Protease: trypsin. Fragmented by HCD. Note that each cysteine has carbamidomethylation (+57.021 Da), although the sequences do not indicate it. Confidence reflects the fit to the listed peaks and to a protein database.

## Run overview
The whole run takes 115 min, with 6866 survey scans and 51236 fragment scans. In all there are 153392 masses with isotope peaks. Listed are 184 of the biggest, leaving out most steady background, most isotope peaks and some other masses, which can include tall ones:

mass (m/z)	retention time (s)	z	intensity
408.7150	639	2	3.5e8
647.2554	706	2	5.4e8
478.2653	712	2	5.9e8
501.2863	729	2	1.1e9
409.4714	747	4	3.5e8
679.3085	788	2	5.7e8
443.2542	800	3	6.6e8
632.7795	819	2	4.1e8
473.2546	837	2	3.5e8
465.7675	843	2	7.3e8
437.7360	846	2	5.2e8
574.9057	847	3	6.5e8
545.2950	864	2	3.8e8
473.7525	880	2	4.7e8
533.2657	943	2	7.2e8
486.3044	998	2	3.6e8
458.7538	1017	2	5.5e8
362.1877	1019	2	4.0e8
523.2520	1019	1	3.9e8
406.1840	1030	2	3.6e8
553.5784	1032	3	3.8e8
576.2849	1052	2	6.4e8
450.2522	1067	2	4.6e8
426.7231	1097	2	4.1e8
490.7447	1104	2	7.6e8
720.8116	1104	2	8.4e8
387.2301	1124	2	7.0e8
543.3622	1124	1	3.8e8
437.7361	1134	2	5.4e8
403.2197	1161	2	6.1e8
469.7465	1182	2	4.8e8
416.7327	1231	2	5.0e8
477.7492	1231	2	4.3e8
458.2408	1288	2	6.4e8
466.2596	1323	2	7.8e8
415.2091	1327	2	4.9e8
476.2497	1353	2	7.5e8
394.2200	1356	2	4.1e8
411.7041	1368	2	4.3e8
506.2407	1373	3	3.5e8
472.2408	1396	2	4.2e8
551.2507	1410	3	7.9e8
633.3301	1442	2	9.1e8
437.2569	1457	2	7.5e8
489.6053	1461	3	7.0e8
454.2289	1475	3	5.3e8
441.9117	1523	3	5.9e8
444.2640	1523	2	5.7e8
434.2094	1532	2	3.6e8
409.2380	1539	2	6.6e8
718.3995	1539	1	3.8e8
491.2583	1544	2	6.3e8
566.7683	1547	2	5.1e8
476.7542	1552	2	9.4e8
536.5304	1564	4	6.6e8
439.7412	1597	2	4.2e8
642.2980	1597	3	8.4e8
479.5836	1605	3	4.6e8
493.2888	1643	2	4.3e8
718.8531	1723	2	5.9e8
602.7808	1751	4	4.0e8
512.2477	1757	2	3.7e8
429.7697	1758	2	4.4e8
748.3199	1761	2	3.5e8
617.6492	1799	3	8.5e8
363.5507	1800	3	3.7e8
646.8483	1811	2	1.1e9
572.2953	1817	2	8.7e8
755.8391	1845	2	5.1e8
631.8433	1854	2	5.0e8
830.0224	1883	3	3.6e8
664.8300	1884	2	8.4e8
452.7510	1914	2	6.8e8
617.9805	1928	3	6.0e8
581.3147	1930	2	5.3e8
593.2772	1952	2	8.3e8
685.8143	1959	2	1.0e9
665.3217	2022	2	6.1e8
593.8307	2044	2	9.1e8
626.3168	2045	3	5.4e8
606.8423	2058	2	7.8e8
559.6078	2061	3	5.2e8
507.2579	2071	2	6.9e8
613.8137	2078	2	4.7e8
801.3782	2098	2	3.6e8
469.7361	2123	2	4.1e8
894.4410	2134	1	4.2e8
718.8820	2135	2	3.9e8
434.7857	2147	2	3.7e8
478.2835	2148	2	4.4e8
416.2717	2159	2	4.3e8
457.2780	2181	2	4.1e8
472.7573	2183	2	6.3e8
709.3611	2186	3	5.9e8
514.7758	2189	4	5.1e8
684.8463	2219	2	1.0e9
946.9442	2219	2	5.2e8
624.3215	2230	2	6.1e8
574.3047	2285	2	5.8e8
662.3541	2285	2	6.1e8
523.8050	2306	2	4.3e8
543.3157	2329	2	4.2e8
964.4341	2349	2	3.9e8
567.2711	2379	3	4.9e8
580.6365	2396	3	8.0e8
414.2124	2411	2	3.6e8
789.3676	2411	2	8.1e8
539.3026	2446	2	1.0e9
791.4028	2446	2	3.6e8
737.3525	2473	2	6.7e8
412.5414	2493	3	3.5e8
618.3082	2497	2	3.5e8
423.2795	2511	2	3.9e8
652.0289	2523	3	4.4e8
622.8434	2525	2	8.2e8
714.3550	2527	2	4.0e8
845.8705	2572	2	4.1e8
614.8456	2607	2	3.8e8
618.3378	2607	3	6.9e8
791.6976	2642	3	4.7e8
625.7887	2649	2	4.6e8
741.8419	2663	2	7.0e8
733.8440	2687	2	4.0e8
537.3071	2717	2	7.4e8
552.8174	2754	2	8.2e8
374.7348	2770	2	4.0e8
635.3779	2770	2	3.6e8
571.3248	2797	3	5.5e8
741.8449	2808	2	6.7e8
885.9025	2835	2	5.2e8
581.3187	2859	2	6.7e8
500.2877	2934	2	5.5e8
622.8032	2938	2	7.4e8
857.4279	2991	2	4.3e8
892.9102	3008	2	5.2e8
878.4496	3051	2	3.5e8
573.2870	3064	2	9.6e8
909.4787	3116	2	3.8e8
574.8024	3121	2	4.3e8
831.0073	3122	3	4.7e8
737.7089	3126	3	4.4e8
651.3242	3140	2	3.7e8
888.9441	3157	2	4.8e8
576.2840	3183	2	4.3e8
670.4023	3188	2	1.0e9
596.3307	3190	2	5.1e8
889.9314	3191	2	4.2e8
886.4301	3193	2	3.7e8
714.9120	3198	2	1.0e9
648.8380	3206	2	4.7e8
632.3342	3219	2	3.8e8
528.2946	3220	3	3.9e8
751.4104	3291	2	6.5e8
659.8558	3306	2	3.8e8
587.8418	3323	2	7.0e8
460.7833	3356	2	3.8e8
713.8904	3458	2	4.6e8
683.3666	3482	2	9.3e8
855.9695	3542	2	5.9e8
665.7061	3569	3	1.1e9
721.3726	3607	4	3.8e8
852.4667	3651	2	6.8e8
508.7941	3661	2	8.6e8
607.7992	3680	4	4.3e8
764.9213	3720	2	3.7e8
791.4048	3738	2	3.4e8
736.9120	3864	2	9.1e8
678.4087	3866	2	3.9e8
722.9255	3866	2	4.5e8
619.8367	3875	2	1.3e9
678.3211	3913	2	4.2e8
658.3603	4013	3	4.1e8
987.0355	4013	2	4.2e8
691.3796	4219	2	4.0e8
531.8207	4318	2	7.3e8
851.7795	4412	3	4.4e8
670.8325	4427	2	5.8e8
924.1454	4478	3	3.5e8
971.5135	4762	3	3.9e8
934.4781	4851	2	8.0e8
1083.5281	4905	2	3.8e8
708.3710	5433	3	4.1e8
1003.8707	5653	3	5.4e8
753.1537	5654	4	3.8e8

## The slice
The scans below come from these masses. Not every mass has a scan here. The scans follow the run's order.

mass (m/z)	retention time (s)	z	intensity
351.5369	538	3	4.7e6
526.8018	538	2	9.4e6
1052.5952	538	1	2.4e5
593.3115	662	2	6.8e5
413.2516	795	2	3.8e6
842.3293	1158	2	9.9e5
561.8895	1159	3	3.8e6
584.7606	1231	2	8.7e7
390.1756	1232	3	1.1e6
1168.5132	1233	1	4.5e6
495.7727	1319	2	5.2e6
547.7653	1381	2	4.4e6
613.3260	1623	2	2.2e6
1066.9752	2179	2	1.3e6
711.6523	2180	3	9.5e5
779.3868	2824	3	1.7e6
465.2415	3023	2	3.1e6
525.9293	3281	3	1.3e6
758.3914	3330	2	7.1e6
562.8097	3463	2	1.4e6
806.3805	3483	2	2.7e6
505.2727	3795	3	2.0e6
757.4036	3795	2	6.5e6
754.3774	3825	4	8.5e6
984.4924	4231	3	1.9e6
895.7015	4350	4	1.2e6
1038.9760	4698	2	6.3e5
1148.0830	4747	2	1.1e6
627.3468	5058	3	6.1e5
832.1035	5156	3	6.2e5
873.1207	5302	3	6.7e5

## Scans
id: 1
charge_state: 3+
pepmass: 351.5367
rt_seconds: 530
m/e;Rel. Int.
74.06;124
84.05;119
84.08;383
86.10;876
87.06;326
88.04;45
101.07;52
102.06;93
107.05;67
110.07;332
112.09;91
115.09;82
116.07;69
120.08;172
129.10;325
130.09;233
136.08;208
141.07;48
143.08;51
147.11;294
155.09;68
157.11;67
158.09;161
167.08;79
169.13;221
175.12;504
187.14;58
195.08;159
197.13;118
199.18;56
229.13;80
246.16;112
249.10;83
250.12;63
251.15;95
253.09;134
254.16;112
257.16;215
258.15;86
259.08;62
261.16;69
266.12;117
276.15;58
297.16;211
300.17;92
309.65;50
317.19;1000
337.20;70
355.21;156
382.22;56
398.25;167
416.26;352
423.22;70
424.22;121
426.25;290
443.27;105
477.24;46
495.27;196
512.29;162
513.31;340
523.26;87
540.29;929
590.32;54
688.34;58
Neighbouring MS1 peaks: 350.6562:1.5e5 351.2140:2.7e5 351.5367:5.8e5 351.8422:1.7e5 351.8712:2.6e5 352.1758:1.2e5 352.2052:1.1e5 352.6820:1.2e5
Interpretation: RPTANPVAAR (firm)
Identified fragments: {"317.19": "y3", "540.29": "b5", "175.12": "y1", "416.26": "y4", "513.31": "y5", "87.06": "imm N", "426.25": "b4", "257.16": "y5(2+)", "398.25": "y4-18", "512.29": "a5", "158.09": "y1-17", "355.21": "b3", "74.06": "imm T", "246.16": "y2", "254.16": "b2", "300.17": "y3-17", "112.09": "imm R-17", "523.26": "b5-17", "229.13": "y2-17", "337.20": "b3-18", "157.11": "y1-18"}

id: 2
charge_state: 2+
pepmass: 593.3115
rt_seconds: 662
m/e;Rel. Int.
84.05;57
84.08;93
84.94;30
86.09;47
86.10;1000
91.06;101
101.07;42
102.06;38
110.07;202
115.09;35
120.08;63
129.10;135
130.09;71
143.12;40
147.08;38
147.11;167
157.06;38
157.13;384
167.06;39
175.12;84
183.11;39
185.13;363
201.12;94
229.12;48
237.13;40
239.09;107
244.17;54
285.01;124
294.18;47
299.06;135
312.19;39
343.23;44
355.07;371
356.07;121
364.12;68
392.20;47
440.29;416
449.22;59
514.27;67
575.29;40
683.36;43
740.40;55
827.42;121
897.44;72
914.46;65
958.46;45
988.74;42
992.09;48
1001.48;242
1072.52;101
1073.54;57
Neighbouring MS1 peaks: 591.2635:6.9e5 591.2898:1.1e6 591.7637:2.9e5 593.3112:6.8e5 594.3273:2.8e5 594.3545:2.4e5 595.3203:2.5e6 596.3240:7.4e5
Interpretation: IASSSGNEPPVK (firm)
Identified fragments: {"86.10": "imm L/I", "440.29": "y4", "157.13": "a2", "185.13": "b2", "1001.48": "y10", "147.11": "y1", "129.10": "y1-18", "827.42": "y8", "1072.52": "y11", "84.08": "imm K-17", "897.44": "y9-17", "130.09": "y1-17", "914.46": "y9", "449.22": "y9-17(2+)", "84.05": "imm E-18", "740.40": "y7", "244.17": "a3", "294.18": "int(PPV)", "343.23": "y3", "683.36": "y6", "102.06": "imm E"}

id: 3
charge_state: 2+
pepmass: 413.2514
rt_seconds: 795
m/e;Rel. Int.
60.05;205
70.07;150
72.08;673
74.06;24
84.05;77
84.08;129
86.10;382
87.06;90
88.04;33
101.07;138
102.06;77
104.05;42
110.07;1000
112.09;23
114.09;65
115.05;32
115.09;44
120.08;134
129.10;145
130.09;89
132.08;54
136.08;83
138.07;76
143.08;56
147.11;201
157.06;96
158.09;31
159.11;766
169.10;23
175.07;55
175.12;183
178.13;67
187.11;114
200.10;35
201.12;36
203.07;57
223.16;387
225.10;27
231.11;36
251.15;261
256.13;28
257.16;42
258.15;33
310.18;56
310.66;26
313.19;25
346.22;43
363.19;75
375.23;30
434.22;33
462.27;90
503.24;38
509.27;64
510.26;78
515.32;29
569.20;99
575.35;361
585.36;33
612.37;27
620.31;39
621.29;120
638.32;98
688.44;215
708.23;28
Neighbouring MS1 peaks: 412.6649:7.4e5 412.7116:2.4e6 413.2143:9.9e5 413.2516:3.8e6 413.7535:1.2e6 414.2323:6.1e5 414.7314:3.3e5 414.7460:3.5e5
Interpretation: HLLSTVR (good)
Identified fragments: {"110.07": "imm H", "72.08": "imm V", "223.16": "a2", "86.10": "imm L/I", "575.35": "y5", "251.15": "b2", "688.44": "y6", "60.05": "imm S", "175.12": "y1", "462.27": "y4", "346.22": "b3-18", "257.16": "y2-17", "201.12": "int(LS)", "158.09": "y1-17", "74.06": "imm T", "112.09": "imm R-17"}

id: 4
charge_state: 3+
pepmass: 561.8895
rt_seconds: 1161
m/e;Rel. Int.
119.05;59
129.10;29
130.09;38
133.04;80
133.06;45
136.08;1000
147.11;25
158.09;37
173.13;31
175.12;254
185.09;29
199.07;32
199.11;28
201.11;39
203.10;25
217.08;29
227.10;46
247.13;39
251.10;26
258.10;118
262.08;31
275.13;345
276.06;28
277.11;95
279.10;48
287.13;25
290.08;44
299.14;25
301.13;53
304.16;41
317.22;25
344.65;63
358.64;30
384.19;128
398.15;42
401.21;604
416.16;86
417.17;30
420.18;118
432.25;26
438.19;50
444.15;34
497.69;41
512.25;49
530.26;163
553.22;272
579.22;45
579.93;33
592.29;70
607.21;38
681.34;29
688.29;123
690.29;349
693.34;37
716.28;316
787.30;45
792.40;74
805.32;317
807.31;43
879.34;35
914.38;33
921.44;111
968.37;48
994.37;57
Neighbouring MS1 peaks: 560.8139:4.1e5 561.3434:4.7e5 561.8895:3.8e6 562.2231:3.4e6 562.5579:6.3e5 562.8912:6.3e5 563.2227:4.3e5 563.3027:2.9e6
Interpretation: HHYDYYDCEPER (firm)
Identified fragments: {"136.08": "imm Y", "401.21": "y3", "690.29": "y5", "275.13": "b2", "805.32": "y6", "716.28": "b5", "553.22": "b4", "175.12": "y1", "530.26": "y4", "384.19": "y3-17", "688.29": "a5", "420.18": "b3-18", "277.11": "b4(2+)", "416.16": "int(HYD)", "133.04": "imm C(cam)", "994.37": "b7", "301.13": "int(HY)", "438.19": "b3", "512.25": "y4-18", "279.10": "int(YD)", "968.37": "y7", "227.10": "int(EP)", "787.30": "y6-18", "579.22": "int(HYDY)", "290.08": "int(CE)", "497.69": "b7(2+)", "304.16": "y2", "201.11": "y3(2+)", "247.13": "a2", "158.09": "y1-17", "879.34": "b6", "262.08": "int(CE-28)", "358.64": "b5(2+)", "276.06": "int(DC)", "199.11": "int(EP-28)", "251.10": "int(YD-28)", "287.13": "y2-17"}

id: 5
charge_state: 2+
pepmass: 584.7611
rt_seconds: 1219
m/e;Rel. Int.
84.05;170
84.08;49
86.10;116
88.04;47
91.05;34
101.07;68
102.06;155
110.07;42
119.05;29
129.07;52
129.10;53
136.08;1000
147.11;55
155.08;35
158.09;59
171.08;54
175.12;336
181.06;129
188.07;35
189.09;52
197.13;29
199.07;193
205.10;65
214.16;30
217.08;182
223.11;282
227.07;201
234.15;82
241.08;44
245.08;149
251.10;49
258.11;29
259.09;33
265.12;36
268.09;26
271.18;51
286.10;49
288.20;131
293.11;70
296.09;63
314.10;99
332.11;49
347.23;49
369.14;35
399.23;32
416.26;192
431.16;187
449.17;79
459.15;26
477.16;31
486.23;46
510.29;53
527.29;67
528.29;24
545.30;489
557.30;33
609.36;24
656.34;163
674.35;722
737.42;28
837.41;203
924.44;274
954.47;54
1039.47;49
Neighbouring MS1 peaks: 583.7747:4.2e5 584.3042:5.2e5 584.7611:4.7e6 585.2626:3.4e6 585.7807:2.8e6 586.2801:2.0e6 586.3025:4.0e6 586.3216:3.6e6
Interpretation: EDSYEEQIR (firm)
Identified fragments: {"136.08": "imm Y", "674.35": "y5", "545.30": "y4", "175.12": "y1", "223.11": "int(SY-28)", "924.44": "y7", "837.41": "y6", "227.07": "b2-18", "416.26": "y3", "217.08": "a2", "84.05": "imm E-18", "656.34": "y5-18", "102.06": "a1", "245.08": "b2", "288.20": "y2", "86.10": "imm L/I", "314.10": "b3-18", "293.11": "int(YE)", "101.07": "imm Q", "527.29": "y4-18", "158.09": "y1-17", "271.18": "y2-17", "251.10": "int(SY)", "332.11": "b3", "1039.47": "y8", "88.04": "imm D", "241.08": "int(EE-18)", "265.12": "int(YE-28)", "259.09": "int(EE)", "399.23": "y3-17", "477.16": "b4-18", "258.11": "int(EQ)"}

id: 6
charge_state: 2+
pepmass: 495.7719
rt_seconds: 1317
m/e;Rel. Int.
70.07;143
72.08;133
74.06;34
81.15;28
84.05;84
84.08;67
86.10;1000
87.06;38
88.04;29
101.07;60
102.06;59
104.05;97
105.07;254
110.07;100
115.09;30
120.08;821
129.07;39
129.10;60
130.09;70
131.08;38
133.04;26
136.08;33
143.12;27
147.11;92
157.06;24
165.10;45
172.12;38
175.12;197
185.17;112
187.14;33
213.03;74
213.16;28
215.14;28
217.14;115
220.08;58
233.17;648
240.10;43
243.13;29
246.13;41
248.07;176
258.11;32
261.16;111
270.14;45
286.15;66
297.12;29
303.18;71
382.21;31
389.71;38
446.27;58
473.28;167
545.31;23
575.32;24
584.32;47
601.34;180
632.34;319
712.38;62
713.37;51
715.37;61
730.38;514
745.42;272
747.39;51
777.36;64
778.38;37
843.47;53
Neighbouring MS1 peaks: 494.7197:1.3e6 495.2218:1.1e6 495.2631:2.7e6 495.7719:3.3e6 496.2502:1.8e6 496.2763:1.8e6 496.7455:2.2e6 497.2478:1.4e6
Interpretation: FIEQGIQR (firm)
Identified fragments: {"86.10": "imm L/I", "120.08": "imm F", "233.17": "a2", "730.38": "y6", "175.12": "y1", "601.34": "y5", "473.28": "y4", "261.16": "b2", "84.05": "imm E-18", "303.18": "y2", "286.15": "y2-17", "712.38": "y6-18", "101.07": "imm Q", "102.06": "imm E", "843.47": "y7", "584.32": "y5-17", "240.10": "int(EQ-18)", "258.11": "int(EQ)", "243.13": "int(IE)", "215.14": "int(IE-28)"}

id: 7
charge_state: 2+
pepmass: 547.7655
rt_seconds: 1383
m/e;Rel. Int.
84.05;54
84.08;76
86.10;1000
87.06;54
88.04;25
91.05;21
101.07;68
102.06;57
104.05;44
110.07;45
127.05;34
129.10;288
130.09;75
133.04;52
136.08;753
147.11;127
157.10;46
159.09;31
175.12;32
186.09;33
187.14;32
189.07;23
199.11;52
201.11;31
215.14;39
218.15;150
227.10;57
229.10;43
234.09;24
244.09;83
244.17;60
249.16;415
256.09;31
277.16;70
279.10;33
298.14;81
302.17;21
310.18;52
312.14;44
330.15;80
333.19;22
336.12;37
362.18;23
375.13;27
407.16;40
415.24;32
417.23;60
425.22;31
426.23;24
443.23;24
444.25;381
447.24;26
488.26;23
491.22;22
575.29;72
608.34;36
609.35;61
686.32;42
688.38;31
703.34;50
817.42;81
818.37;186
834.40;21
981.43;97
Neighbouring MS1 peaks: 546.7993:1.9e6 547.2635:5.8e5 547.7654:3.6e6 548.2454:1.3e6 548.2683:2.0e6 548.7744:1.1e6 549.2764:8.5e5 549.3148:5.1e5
Interpretation: IYDQMPEAK (firm)
Identified fragments: {"86.10": "imm L/I", "136.08": "imm Y", "249.16": "a2", "444.25": "y4", "129.10": "y1-18", "818.37": "y7", "218.15": "y2", "147.11": "y1", "981.43": "y8", "244.09": "int(DQ)", "298.14": "int(PEA)", "84.08": "imm K-17", "130.09": "y1-17", "575.29": "y5", "277.16": "b2", "101.07": "imm Q", "102.06": "imm E", "227.10": "int(PE)", "84.05": "imm E-18", "199.11": "int(PE-28)", "703.34": "y6", "104.05": "imm M", "686.32": "y6-17", "407.16": "int(YDQ)", "279.10": "int(YD)", "375.13": "int(DQM)", "88.04": "imm D", "426.23": "y4-18", "491.22": "y8(2+)"}

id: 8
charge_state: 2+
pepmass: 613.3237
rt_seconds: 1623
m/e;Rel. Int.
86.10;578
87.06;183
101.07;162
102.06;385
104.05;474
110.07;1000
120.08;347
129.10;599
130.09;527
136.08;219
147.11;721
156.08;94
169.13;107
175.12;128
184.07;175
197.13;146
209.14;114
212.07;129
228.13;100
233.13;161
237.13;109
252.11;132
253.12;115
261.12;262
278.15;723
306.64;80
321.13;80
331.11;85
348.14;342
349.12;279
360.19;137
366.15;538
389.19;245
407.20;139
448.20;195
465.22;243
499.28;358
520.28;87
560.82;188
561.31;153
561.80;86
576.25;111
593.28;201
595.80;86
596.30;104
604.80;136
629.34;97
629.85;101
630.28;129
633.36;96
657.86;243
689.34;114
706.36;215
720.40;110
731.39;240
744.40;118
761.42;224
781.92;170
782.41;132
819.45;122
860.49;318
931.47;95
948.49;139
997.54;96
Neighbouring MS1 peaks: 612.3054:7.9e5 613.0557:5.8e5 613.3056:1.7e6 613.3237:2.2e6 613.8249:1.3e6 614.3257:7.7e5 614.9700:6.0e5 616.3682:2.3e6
Interpretation: NNHVQLLEMK (firm)
Identified fragments: {"110.07": "imm H", "278.15": "y2", "147.11": "y1", "129.10": "y1-18", "86.10": "imm L/I", "366.15": "b3", "130.09": "y1-17", "104.05": "imm M", "102.06": "imm E", "499.28": "y8(2+)", "348.14": "b3-18", "860.49": "y7", "349.12": "b3-17", "261.12": "y2-17", "389.19": "y3-18", "465.22": "b4", "761.42": "y6", "706.36": "b6", "593.28": "b5", "448.20": "b4-17", "87.06": "a1", "101.07": "imm Q", "407.20": "y3", "948.49": "b8", "604.80": "p-17(2+)", "252.11": "int(NH)", "212.07": "b2-17", "819.45": "b7", "744.40": "y6-17", "209.14": "int(HV-28)", "689.34": "b6-17", "576.25": "b5-17", "237.13": "int(HV)", "228.13": "int(VQ)", "633.36": "y5", "997.54": "y8", "931.47": "b8-17", "520.28": "y4"}

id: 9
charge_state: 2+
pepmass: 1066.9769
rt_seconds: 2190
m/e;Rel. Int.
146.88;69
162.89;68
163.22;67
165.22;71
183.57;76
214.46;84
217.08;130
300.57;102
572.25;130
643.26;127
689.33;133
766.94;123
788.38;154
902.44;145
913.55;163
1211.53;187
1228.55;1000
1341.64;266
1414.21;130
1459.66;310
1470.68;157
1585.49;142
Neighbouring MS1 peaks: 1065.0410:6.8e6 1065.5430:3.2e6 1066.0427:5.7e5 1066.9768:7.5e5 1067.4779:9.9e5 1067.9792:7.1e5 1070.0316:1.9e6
Interpretation: MDTSEVELPNDNVNEQGNK (good)
Identified fragments: {"1228.55": "y11", "1341.64": "y12", "1211.53": "y11-17", "1470.68": "y13", "788.38": "y7", "902.44": "y8", "689.33": "y6", "217.08": "int(DT)"}

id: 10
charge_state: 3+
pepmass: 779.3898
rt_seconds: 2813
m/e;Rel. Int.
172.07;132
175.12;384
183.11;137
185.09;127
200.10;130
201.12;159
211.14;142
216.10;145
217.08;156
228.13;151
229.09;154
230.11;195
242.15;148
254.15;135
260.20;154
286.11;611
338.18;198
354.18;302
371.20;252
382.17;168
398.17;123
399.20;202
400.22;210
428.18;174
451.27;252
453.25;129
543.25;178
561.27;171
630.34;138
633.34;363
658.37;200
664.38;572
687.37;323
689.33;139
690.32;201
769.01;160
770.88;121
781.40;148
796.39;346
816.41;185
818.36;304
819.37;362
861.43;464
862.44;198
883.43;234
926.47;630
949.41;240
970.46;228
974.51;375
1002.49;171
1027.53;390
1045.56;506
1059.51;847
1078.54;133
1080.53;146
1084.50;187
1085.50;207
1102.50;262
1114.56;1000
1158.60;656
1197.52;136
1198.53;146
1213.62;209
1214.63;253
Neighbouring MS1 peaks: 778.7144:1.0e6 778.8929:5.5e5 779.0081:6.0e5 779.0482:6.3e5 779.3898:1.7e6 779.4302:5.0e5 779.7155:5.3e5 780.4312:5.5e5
Interpretation: VPLVQQWSPDTNSSYTQTQR isolated at M+1 (good)
Identified fragments: {"175.12": "y1", "633.34": "y5", "796.39": "y6", "883.43": "y7", "970.46": "y8", "1085.50": "y9 iso1", "690.32": "y12-18(2+)", "1084.50": "y9"}

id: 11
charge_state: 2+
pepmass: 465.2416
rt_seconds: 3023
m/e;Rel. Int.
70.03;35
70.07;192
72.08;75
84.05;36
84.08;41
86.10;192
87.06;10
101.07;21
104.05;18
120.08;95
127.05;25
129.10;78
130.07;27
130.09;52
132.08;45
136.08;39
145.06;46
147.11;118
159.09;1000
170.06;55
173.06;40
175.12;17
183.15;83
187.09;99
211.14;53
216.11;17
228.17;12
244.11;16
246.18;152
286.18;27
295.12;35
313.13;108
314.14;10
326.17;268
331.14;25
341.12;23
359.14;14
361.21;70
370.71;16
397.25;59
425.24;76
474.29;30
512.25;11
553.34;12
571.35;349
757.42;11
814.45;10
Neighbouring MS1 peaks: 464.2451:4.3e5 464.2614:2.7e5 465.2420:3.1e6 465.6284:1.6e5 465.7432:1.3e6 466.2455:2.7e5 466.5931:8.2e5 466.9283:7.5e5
Interpretation: N(+0.98)GWPLDVK (firm)
Identified fragments: {"159.09": "imm W", "571.35": "y5", "326.17": "int(PLD)", "70.07": "imm P", "86.10": "imm L/I", "246.18": "y2", "147.11": "y1", "183.15": "int(PL-28)", "129.10": "y1-18", "425.24": "int(PLDV)", "72.08": "imm V", "361.21": "y3", "211.14": "int(PL)", "130.09": "y1-17", "145.06": "a2", "84.08": "imm K-17", "173.06": "b2", "474.29": "y4", "286.18": "y5(2+)", "331.14": "a3", "341.12": "b3-18", "216.11": "int(GW-28)", "370.71": "y6-17(2+)", "244.11": "int(GW)", "359.14": "b3", "553.34": "y5-18", "228.17": "y2-18", "757.42": "y6", "512.25": "int(WPLD)", "814.45": "y7"}

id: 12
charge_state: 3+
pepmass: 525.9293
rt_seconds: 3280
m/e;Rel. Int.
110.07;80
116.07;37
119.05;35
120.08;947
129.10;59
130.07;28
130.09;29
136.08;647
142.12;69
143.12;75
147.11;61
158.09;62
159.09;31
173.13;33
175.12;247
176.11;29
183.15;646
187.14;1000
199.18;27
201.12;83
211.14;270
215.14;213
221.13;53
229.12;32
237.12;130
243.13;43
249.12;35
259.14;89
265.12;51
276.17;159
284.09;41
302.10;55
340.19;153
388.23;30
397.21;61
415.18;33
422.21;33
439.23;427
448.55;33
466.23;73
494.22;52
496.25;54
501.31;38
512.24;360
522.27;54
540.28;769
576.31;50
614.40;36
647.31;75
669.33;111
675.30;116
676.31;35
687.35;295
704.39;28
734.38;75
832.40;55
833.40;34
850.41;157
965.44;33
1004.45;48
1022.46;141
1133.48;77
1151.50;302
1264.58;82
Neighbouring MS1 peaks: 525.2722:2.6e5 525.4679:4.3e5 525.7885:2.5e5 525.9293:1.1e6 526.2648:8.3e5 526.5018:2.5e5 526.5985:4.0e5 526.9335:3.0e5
Interpretation: TIPIEGDYFTYTR (firm)
Identified fragments: {"187.14": "a2", "120.08": "imm F", "540.28": "y4", "136.08": "imm Y", "183.15": "int(IP-28)", "439.23": "y3", "512.24": "int(PIEGD)", "1151.50": "y9", "687.35": "y5", "211.14": "int(IP)", "175.12": "y1", "215.14": "b2", "276.17": "y2", "850.41": "y6", "340.19": "int(PIE)", "1022.46": "y8", "237.12": "int(TY-28)", "675.30": "int(PIEGDY)", "669.33": "y5-18", "259.14": "y2-17", "1264.58": "y10", "158.09": "y1-17", "397.21": "int(PIEG)", "302.10": "int(EGD)", "832.40": "y6-18", "522.27": "y4-18", "221.13": "int(FT-28)", "265.12": "int(TY)", "1004.45": "y8-18", "243.13": "int(IE)", "284.09": "int(EGD-18)", "249.12": "int(FT)", "965.44": "y7", "415.18": "int(IEGD)", "422.21": "y3-17"}

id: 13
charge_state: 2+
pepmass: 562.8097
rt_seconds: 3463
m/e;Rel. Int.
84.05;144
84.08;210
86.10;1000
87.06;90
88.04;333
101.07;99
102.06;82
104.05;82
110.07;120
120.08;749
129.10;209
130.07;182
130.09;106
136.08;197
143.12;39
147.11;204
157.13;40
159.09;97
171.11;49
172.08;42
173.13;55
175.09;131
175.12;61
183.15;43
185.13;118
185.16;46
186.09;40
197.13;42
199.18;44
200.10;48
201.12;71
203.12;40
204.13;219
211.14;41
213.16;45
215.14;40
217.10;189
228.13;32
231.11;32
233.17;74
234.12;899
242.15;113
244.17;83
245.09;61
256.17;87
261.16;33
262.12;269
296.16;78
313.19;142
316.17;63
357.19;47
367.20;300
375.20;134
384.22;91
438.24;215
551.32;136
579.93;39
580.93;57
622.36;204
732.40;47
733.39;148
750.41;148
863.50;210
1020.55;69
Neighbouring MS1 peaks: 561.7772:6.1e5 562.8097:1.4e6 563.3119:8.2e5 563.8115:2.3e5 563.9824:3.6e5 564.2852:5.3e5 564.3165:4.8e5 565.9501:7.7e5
Interpretation: NFLQALAYGK (firm)
Identified fragments: {"86.10": "imm L/I", "234.12": "a2", "120.08": "imm F", "367.20": "y3", "262.12": "b2", "204.13": "y2", "438.24": "y4", "863.50": "y8", "84.08": "imm K-17", "129.10": "y1-18", "147.11": "y1", "622.36": "y6", "136.08": "imm Y", "750.41": "y7", "733.39": "y7-17", "84.05": "imm Q-17", "313.19": "int(LQA)", "551.32": "y5", "375.20": "b3", "185.13": "int(AL)", "242.15": "int(LQ)", "130.09": "y1-17", "101.07": "imm Q", "384.22": "int(QALA)", "87.06": "a1", "256.17": "int(ALA)", "233.17": "int(FL-28)", "245.09": "b2-17", "200.10": "int(QA)", "357.19": "b3-18", "157.13": "int(AL-28)", "261.16": "int(FL)"}

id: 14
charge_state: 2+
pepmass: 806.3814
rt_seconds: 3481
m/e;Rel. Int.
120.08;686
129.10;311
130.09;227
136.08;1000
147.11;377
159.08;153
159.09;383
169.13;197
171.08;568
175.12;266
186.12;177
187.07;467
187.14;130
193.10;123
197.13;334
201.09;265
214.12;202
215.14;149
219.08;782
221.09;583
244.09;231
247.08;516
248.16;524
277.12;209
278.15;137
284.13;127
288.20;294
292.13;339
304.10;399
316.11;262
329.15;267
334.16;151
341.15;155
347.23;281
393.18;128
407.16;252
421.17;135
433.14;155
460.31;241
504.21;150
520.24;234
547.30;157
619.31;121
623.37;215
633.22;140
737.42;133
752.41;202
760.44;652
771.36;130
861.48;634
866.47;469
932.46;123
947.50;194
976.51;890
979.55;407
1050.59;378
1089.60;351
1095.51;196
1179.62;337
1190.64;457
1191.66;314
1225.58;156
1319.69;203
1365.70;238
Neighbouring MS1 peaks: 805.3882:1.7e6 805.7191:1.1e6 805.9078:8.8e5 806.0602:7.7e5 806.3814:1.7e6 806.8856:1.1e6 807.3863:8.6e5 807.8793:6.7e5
Interpretation: DMGEEALNEYLVTK (firm)
Identified fragments: {"136.08": "imm Y", "219.08": "a2", "248.16": "y2", "247.08": "b2", "866.47": "y7", "979.55": "y8", "304.10": "b3", "1050.59": "y9", "147.11": "y1", "1179.62": "y10", "129.10": "y1-18", "347.23": "y3", "316.11": "int(GEE)", "407.16": "int(NEY)", "460.31": "y4", "1365.70": "y12", "520.24": "int(LNEY)", "130.09": "y1-17", "623.37": "y5", "752.41": "y6", "433.14": "b4", "633.22": "b6"}

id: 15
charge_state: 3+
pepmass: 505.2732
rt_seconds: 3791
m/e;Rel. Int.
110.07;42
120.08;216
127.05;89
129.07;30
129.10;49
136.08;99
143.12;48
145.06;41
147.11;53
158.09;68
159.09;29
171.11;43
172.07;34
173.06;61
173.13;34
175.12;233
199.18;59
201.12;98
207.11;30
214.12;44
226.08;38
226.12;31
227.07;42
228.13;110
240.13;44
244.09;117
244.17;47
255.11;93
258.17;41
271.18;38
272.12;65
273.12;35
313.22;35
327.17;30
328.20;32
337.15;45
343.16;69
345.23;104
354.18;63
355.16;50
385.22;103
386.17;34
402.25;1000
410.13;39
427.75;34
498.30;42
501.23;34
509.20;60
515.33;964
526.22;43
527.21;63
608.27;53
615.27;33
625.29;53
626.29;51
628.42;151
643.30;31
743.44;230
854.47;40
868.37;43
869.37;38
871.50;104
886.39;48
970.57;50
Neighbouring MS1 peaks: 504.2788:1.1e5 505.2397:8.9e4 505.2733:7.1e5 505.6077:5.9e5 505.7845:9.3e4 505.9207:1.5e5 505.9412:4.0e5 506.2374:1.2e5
Interpretation: GDVNGTVQDILGGIR (firm)
Identified fragments: {"402.25": "y4", "515.33": "y5", "175.12": "y1", "743.44": "y7", "628.42": "y6", "244.09": "int(QD)", "228.13": "int(VQ)", "345.23": "y3", "871.50": "y8", "385.22": "y4-17", "201.12": "int(TV)", "255.11": "int(NGT-18)", "343.16": "int(VQD)", "158.09": "y1-17", "272.12": "b3", "527.21": "b6-17", "173.06": "b2", "625.29": "b7-18", "970.57": "y9", "886.39": "b9", "143.12": "int(LG-28)", "214.12": "int(VN)", "526.22": "b6-18", "171.11": "int(LG)", "868.37": "b9-18", "498.30": "y5-17", "258.17": "y5(2+)", "145.06": "a2", "854.47": "y8-17", "271.18": "y2-17", "869.37": "b9-17", "273.12": "int(NGT)", "173.13": "int(TV-28)", "386.17": "b4", "172.07": "int(NG)", "328.20": "y3-17", "643.30": "b7"}

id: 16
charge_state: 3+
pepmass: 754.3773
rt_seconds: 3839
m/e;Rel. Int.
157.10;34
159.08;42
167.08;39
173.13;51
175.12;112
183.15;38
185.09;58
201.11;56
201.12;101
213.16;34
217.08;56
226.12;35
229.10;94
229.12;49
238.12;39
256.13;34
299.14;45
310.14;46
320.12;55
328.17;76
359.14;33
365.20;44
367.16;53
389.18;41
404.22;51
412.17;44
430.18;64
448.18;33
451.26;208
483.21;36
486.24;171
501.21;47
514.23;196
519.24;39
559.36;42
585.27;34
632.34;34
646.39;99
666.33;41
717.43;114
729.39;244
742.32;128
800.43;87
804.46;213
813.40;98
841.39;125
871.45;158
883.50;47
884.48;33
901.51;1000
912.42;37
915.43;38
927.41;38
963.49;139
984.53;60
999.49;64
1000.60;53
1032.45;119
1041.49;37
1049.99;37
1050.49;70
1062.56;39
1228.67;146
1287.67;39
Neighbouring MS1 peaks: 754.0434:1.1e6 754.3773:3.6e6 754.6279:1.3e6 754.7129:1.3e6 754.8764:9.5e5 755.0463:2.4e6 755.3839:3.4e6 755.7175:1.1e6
Interpretation: ASASMAPPDGFPMVPSASSALIR isolated at M+1 (firm)
Identified fragments: {"901.51": "y9", "804.46": "y8", "451.26": "y9(2+)", "514.23": "int(PPDGF)", "871.45": "y17(2+)", "1228.67": "y12", "963.49": "y19-18(2+)", "1032.45": "b11", "717.43": "y7", "175.12": "y1", "646.39": "y6", "229.10": "int(PM)", "328.17": "int(PMV)", "430.18": "b5-18", "185.09": "int(PS)", "201.11": "int(PM-28)", "320.12": "int(DGF)", "367.16": "int(PPDG)", "501.21": "b6-18", "883.50": "y9-18", "310.14": "int(PPD)", "299.14": "b4-18", "159.08": "b2", "559.36": "y5", "238.12": "int(PSA-18)", "167.08": "int(PS-18)", "256.13": "int(PSA)", "157.10": "int(PS-28)", "884.48": "y9-17", "448.18": "b5"}

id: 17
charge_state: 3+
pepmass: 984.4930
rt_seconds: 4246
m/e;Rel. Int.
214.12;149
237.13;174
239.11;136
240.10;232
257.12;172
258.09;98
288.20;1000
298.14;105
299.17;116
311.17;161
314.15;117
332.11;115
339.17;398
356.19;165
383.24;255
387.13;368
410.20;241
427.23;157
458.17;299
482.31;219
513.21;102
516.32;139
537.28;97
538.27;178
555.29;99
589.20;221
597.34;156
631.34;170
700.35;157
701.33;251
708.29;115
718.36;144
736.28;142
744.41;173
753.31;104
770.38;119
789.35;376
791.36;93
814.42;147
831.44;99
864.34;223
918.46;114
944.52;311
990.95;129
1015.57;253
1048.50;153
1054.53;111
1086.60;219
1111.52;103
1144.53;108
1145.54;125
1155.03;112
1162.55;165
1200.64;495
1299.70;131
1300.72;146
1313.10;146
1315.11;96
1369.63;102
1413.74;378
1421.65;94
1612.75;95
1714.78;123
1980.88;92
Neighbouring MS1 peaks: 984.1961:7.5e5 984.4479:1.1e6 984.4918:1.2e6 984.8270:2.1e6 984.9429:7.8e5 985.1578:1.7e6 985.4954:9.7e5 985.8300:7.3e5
Interpretation: QQVAQYLSDEYNVNVNAASLFDVHVK (firm)
Identified fragments: {"1200.64": "y11", "339.17": "b3-17", "1413.74": "y13", "944.52": "y8", "383.24": "y3", "1015.57": "y9", "701.33": "b6-17", "410.20": "b4-17", "240.10": "b2-17", "1086.60": "y10", "482.31": "y4", "538.27": "b5-17", "237.13": "int(VH)", "744.41": "y6", "257.12": "b2", "1162.55": "b10", "356.19": "b3", "427.23": "b4", "700.35": "b6-18", "597.34": "y5", "214.12": "int(NV)", "814.42": "b7-17", "718.36": "b6", "239.11": "b2-18", "1299.70": "y12", "1145.54": "b10-18 iso1", "299.17": "y5(2+)", "332.11": "int(SDE)", "918.46": "b8", "1144.53": "b10-18", "555.29": "b5", "831.44": "b7", "537.28": "b5-18", "1421.65": "b12-18"}
Looks chimeric with: CPEAMFQPSFLGMESAGIHETSYNSIMKCDIDIR (4+, m/z 984.44): b2 258.09, y2 288.20, b3 387.13, b4 458.17, y4 516.32, y5 631.34, b6 736.28, b7 864.34

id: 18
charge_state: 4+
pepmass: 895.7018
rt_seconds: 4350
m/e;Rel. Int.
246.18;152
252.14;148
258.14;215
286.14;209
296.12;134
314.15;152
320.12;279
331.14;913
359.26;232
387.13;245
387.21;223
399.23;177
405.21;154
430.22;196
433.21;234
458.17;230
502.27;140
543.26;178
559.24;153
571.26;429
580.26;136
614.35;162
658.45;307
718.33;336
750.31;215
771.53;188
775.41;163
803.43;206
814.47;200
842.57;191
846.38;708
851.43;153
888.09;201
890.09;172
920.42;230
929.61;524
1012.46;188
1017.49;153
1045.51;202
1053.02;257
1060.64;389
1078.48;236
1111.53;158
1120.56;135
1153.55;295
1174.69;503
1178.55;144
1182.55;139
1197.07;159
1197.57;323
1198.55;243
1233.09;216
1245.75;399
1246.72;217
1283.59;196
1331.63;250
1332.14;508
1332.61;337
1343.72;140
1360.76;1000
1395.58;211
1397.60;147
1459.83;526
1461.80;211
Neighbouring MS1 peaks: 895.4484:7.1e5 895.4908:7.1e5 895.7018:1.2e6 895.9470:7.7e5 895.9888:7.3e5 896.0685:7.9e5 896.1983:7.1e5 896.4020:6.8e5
Interpretation: not identified
A peptide near this m/z would explain some peaks: GCIVDANMSALSLVIVK (2+, m/z 895.48): y2 246.18, b3 331.14, y3 359.26, b4 430.22, y6 658.45, y7 771.53, y8 842.57, y10 1060.64, y11 1174.69, y13 1360.76

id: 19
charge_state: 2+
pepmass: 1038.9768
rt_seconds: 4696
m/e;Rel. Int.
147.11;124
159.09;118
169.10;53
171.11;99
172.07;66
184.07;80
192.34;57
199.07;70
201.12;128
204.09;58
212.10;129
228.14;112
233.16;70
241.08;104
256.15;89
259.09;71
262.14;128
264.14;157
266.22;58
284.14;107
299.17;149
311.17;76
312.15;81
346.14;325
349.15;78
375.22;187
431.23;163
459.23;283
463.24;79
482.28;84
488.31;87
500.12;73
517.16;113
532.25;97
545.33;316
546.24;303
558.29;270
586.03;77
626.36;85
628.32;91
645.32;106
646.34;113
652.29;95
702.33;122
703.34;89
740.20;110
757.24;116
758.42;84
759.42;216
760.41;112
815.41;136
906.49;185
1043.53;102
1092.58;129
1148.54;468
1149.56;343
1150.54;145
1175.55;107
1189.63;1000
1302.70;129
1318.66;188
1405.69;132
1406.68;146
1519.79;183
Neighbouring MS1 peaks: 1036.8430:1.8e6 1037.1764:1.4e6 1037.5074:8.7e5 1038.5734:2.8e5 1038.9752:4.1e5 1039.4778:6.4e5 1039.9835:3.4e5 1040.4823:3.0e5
Interpretation: EENGDDDLPWFDVGIIDK (firm)
Identified fragments: {"1189.63": "y10", "545.33": "y5", "546.24": "int(PWFD)", "759.42": "y7", "375.22": "y3", "906.49": "y8", "1302.70": "y11", "1092.58": "y9", "262.14": "y2", "147.11": "y1", "702.33": "int(PWFDVG)", "159.09": "imm W", "241.08": "b2-18", "488.31": "y4", "259.09": "b2"}

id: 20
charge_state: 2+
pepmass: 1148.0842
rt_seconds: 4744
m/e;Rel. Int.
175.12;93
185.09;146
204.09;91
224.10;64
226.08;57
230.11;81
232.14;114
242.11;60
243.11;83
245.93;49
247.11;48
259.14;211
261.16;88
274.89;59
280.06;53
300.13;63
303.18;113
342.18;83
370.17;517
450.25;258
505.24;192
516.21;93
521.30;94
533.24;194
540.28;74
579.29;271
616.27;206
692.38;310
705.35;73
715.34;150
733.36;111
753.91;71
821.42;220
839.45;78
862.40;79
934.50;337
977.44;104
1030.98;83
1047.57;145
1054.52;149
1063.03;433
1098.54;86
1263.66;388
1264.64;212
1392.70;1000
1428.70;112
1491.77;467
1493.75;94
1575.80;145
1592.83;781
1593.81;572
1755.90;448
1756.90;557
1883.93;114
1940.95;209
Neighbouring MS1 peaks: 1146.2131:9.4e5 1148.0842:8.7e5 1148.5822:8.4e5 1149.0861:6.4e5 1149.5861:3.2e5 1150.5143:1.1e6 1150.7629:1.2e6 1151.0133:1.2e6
Interpretation: VAPSGQYTVEDTLLELEFAGR (firm)
Identified fragments: {"1392.70": "y12", "1592.83": "y14", "1756.90": "y15 iso1", "370.17": "int(PSGQ)", "1491.77": "y13", "1755.90": "y15", "1063.03": "y19(2+)", "1263.66": "y11", "934.50": "y8", "692.38": "y6", "579.29": "y5", "450.25": "y4", "821.42": "y7", "1940.95": "y17", "533.24": "int(PSGQY)", "1054.52": "y19-17(2+)", "185.09": "int(PS)", "1047.57": "y9", "1575.80": "y14-17", "232.14": "y2", "1883.93": "y16", "303.18": "y3", "175.12": "y1", "1098.54": "y20(2+)", "540.28": "b6", "224.10": "int(PSG-18)", "242.11": "int(PSG)"}

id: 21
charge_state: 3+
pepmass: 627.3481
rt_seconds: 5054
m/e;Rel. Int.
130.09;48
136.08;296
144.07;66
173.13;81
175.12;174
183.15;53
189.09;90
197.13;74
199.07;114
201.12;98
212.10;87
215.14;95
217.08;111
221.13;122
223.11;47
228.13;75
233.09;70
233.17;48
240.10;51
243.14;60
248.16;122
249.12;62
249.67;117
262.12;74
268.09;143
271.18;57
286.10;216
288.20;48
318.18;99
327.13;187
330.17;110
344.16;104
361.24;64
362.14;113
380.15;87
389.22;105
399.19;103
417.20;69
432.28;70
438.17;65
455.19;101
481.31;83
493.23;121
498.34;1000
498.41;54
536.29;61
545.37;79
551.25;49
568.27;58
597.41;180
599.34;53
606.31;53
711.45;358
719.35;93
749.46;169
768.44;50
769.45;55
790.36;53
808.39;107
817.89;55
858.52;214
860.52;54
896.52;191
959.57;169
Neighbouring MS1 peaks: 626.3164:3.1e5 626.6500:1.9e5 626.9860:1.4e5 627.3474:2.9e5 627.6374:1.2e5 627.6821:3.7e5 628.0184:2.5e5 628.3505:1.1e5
Interpretation: YSELLSDITFNVPILR (firm)
Identified fragments: {"498.34": "y4", "711.45": "y6", "136.08": "imm Y", "858.52": "y7", "597.41": "y5", "175.12": "y1", "959.57": "y8", "221.13": "int(TF-28)", "493.23": "b4", "249.67": "y4(2+)", "362.14": "b3-18", "330.17": "int(SEL)", "201.12": "int(LS)", "215.14": "int(IT)", "380.15": "b3", "481.31": "y4-17", "173.13": "int(LS-28)", "197.13": "int(VP)", "262.12": "int(FN)", "233.09": "b2-18", "249.12": "int(TF)", "243.14": "int(EL)", "271.18": "y2-17", "790.36": "b7-18", "606.31": "b5", "288.20": "y2", "223.11": "a2"}
Looks chimeric with: DTSLPNDQLFGFLAITK (3+, m/z 627.33): b2 217.08, y2 248.16, y3 361.24, b4 417.20, y4 432.28, y5 545.37, y7 749.46, y8 896.52

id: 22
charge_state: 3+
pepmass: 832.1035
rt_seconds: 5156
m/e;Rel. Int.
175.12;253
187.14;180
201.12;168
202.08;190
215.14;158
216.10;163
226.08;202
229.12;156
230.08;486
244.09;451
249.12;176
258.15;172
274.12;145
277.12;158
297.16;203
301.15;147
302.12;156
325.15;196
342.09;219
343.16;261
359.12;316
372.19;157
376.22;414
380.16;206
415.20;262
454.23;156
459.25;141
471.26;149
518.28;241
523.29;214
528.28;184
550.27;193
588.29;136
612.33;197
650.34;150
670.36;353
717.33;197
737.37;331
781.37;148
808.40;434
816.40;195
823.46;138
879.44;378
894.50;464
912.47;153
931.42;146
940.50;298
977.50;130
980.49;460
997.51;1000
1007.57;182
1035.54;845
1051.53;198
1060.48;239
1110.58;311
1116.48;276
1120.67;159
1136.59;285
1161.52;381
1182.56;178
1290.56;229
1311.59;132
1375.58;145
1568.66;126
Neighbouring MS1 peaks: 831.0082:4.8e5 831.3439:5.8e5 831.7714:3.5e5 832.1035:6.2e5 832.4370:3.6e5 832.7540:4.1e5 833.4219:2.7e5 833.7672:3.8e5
Interpretation: ENVIGVSNVAVDWIGGNVFFTQK isolated at M+1 (good)
Identified fragments: {"997.51": "y9", "980.49": "y9-17", "244.09": "b2", "376.22": "y3", "670.36": "y5", "1110.58": "y10", "940.50": "y8", "415.20": "int(DWI)", "343.16": "b3", "523.29": "y4", "226.08": "b2-18", "612.33": "b6", "325.15": "b3-18", "258.15": "y2-17", "216.10": "a2", "372.19": "int(SNVA)", "912.47": "b9", "301.15": "int(VSN)"}

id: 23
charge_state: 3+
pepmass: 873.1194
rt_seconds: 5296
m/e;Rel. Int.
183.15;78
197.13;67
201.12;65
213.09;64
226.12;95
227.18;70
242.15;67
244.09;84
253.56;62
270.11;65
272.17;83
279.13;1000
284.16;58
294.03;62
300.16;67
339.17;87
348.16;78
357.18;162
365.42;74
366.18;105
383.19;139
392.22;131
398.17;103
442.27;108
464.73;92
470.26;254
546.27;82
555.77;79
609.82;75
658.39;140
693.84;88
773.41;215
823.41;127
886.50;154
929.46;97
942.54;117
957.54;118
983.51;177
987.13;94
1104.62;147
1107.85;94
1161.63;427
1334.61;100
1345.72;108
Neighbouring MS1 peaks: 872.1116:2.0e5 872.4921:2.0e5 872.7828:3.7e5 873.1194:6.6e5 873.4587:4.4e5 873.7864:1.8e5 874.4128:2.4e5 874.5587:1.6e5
Interpretation: QHNIGPPTTYYAIGFALDQLLER (good)
Identified fragments: {"1161.63": "y10", "470.26": "int(LDQL)", "357.18": "int(LDQ)", "886.50": "y7", "658.39": "y5", "957.54": "y8", "929.46": "b9-17", "464.73": "b9-18(2+)", "546.27": "b10-18(2+)", "300.16": "int(PTT)", "242.15": "int(AIG)"}

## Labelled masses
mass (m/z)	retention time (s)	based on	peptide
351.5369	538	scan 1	RPTANPVAAR
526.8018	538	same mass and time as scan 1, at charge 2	RPTANPVAAR
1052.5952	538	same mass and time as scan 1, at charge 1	RPTANPVAAR
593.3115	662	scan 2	IASSSGNEPPVK
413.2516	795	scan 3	HLLSTVR
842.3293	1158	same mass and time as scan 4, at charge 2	HHYDYYDCEPER
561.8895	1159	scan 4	HHYDYYDCEPER
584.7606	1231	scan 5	EDSYEEQIR
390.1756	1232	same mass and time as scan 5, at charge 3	EDSYEEQIR
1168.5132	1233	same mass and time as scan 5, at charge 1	EDSYEEQIR
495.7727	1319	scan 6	FIEQGIQR
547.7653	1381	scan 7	IYDQMPEAK
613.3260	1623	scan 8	NNHVQLLEMK
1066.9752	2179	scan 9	MDTSEVELPNDNVNEQGNK
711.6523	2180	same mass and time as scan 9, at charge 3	MDTSEVELPNDNVNEQGNK
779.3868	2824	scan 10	VPLVQQWSPDTNSSYTQTQR isolated at M+1
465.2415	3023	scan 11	N(+0.98)GWPLDVK
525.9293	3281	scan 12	TIPIEGDYFTYTR
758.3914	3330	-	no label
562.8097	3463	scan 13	NFLQALAYGK
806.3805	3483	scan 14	DMGEEALNEYLVTK
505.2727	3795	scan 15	GDVNGTVQDILGGIR
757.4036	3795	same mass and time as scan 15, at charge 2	GDVNGTVQDILGGIR
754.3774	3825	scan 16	ASASMAPPDGFPMVPSASSALIR isolated at M+1
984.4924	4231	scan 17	QQVAQYLSDEYNVNVNAASLFDVHVK
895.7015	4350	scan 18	no label
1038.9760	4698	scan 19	EENGDDDLPWFDVGIIDK
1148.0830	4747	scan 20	VAPSGQYTVEDTLLELEFAGR
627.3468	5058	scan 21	YSELLSDITFNVPILR
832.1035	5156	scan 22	ENVIGVSNVAVDWIGGNVFFTQK isolated at M+1
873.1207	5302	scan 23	QHNIGPPTTYYAIGFALDQLLER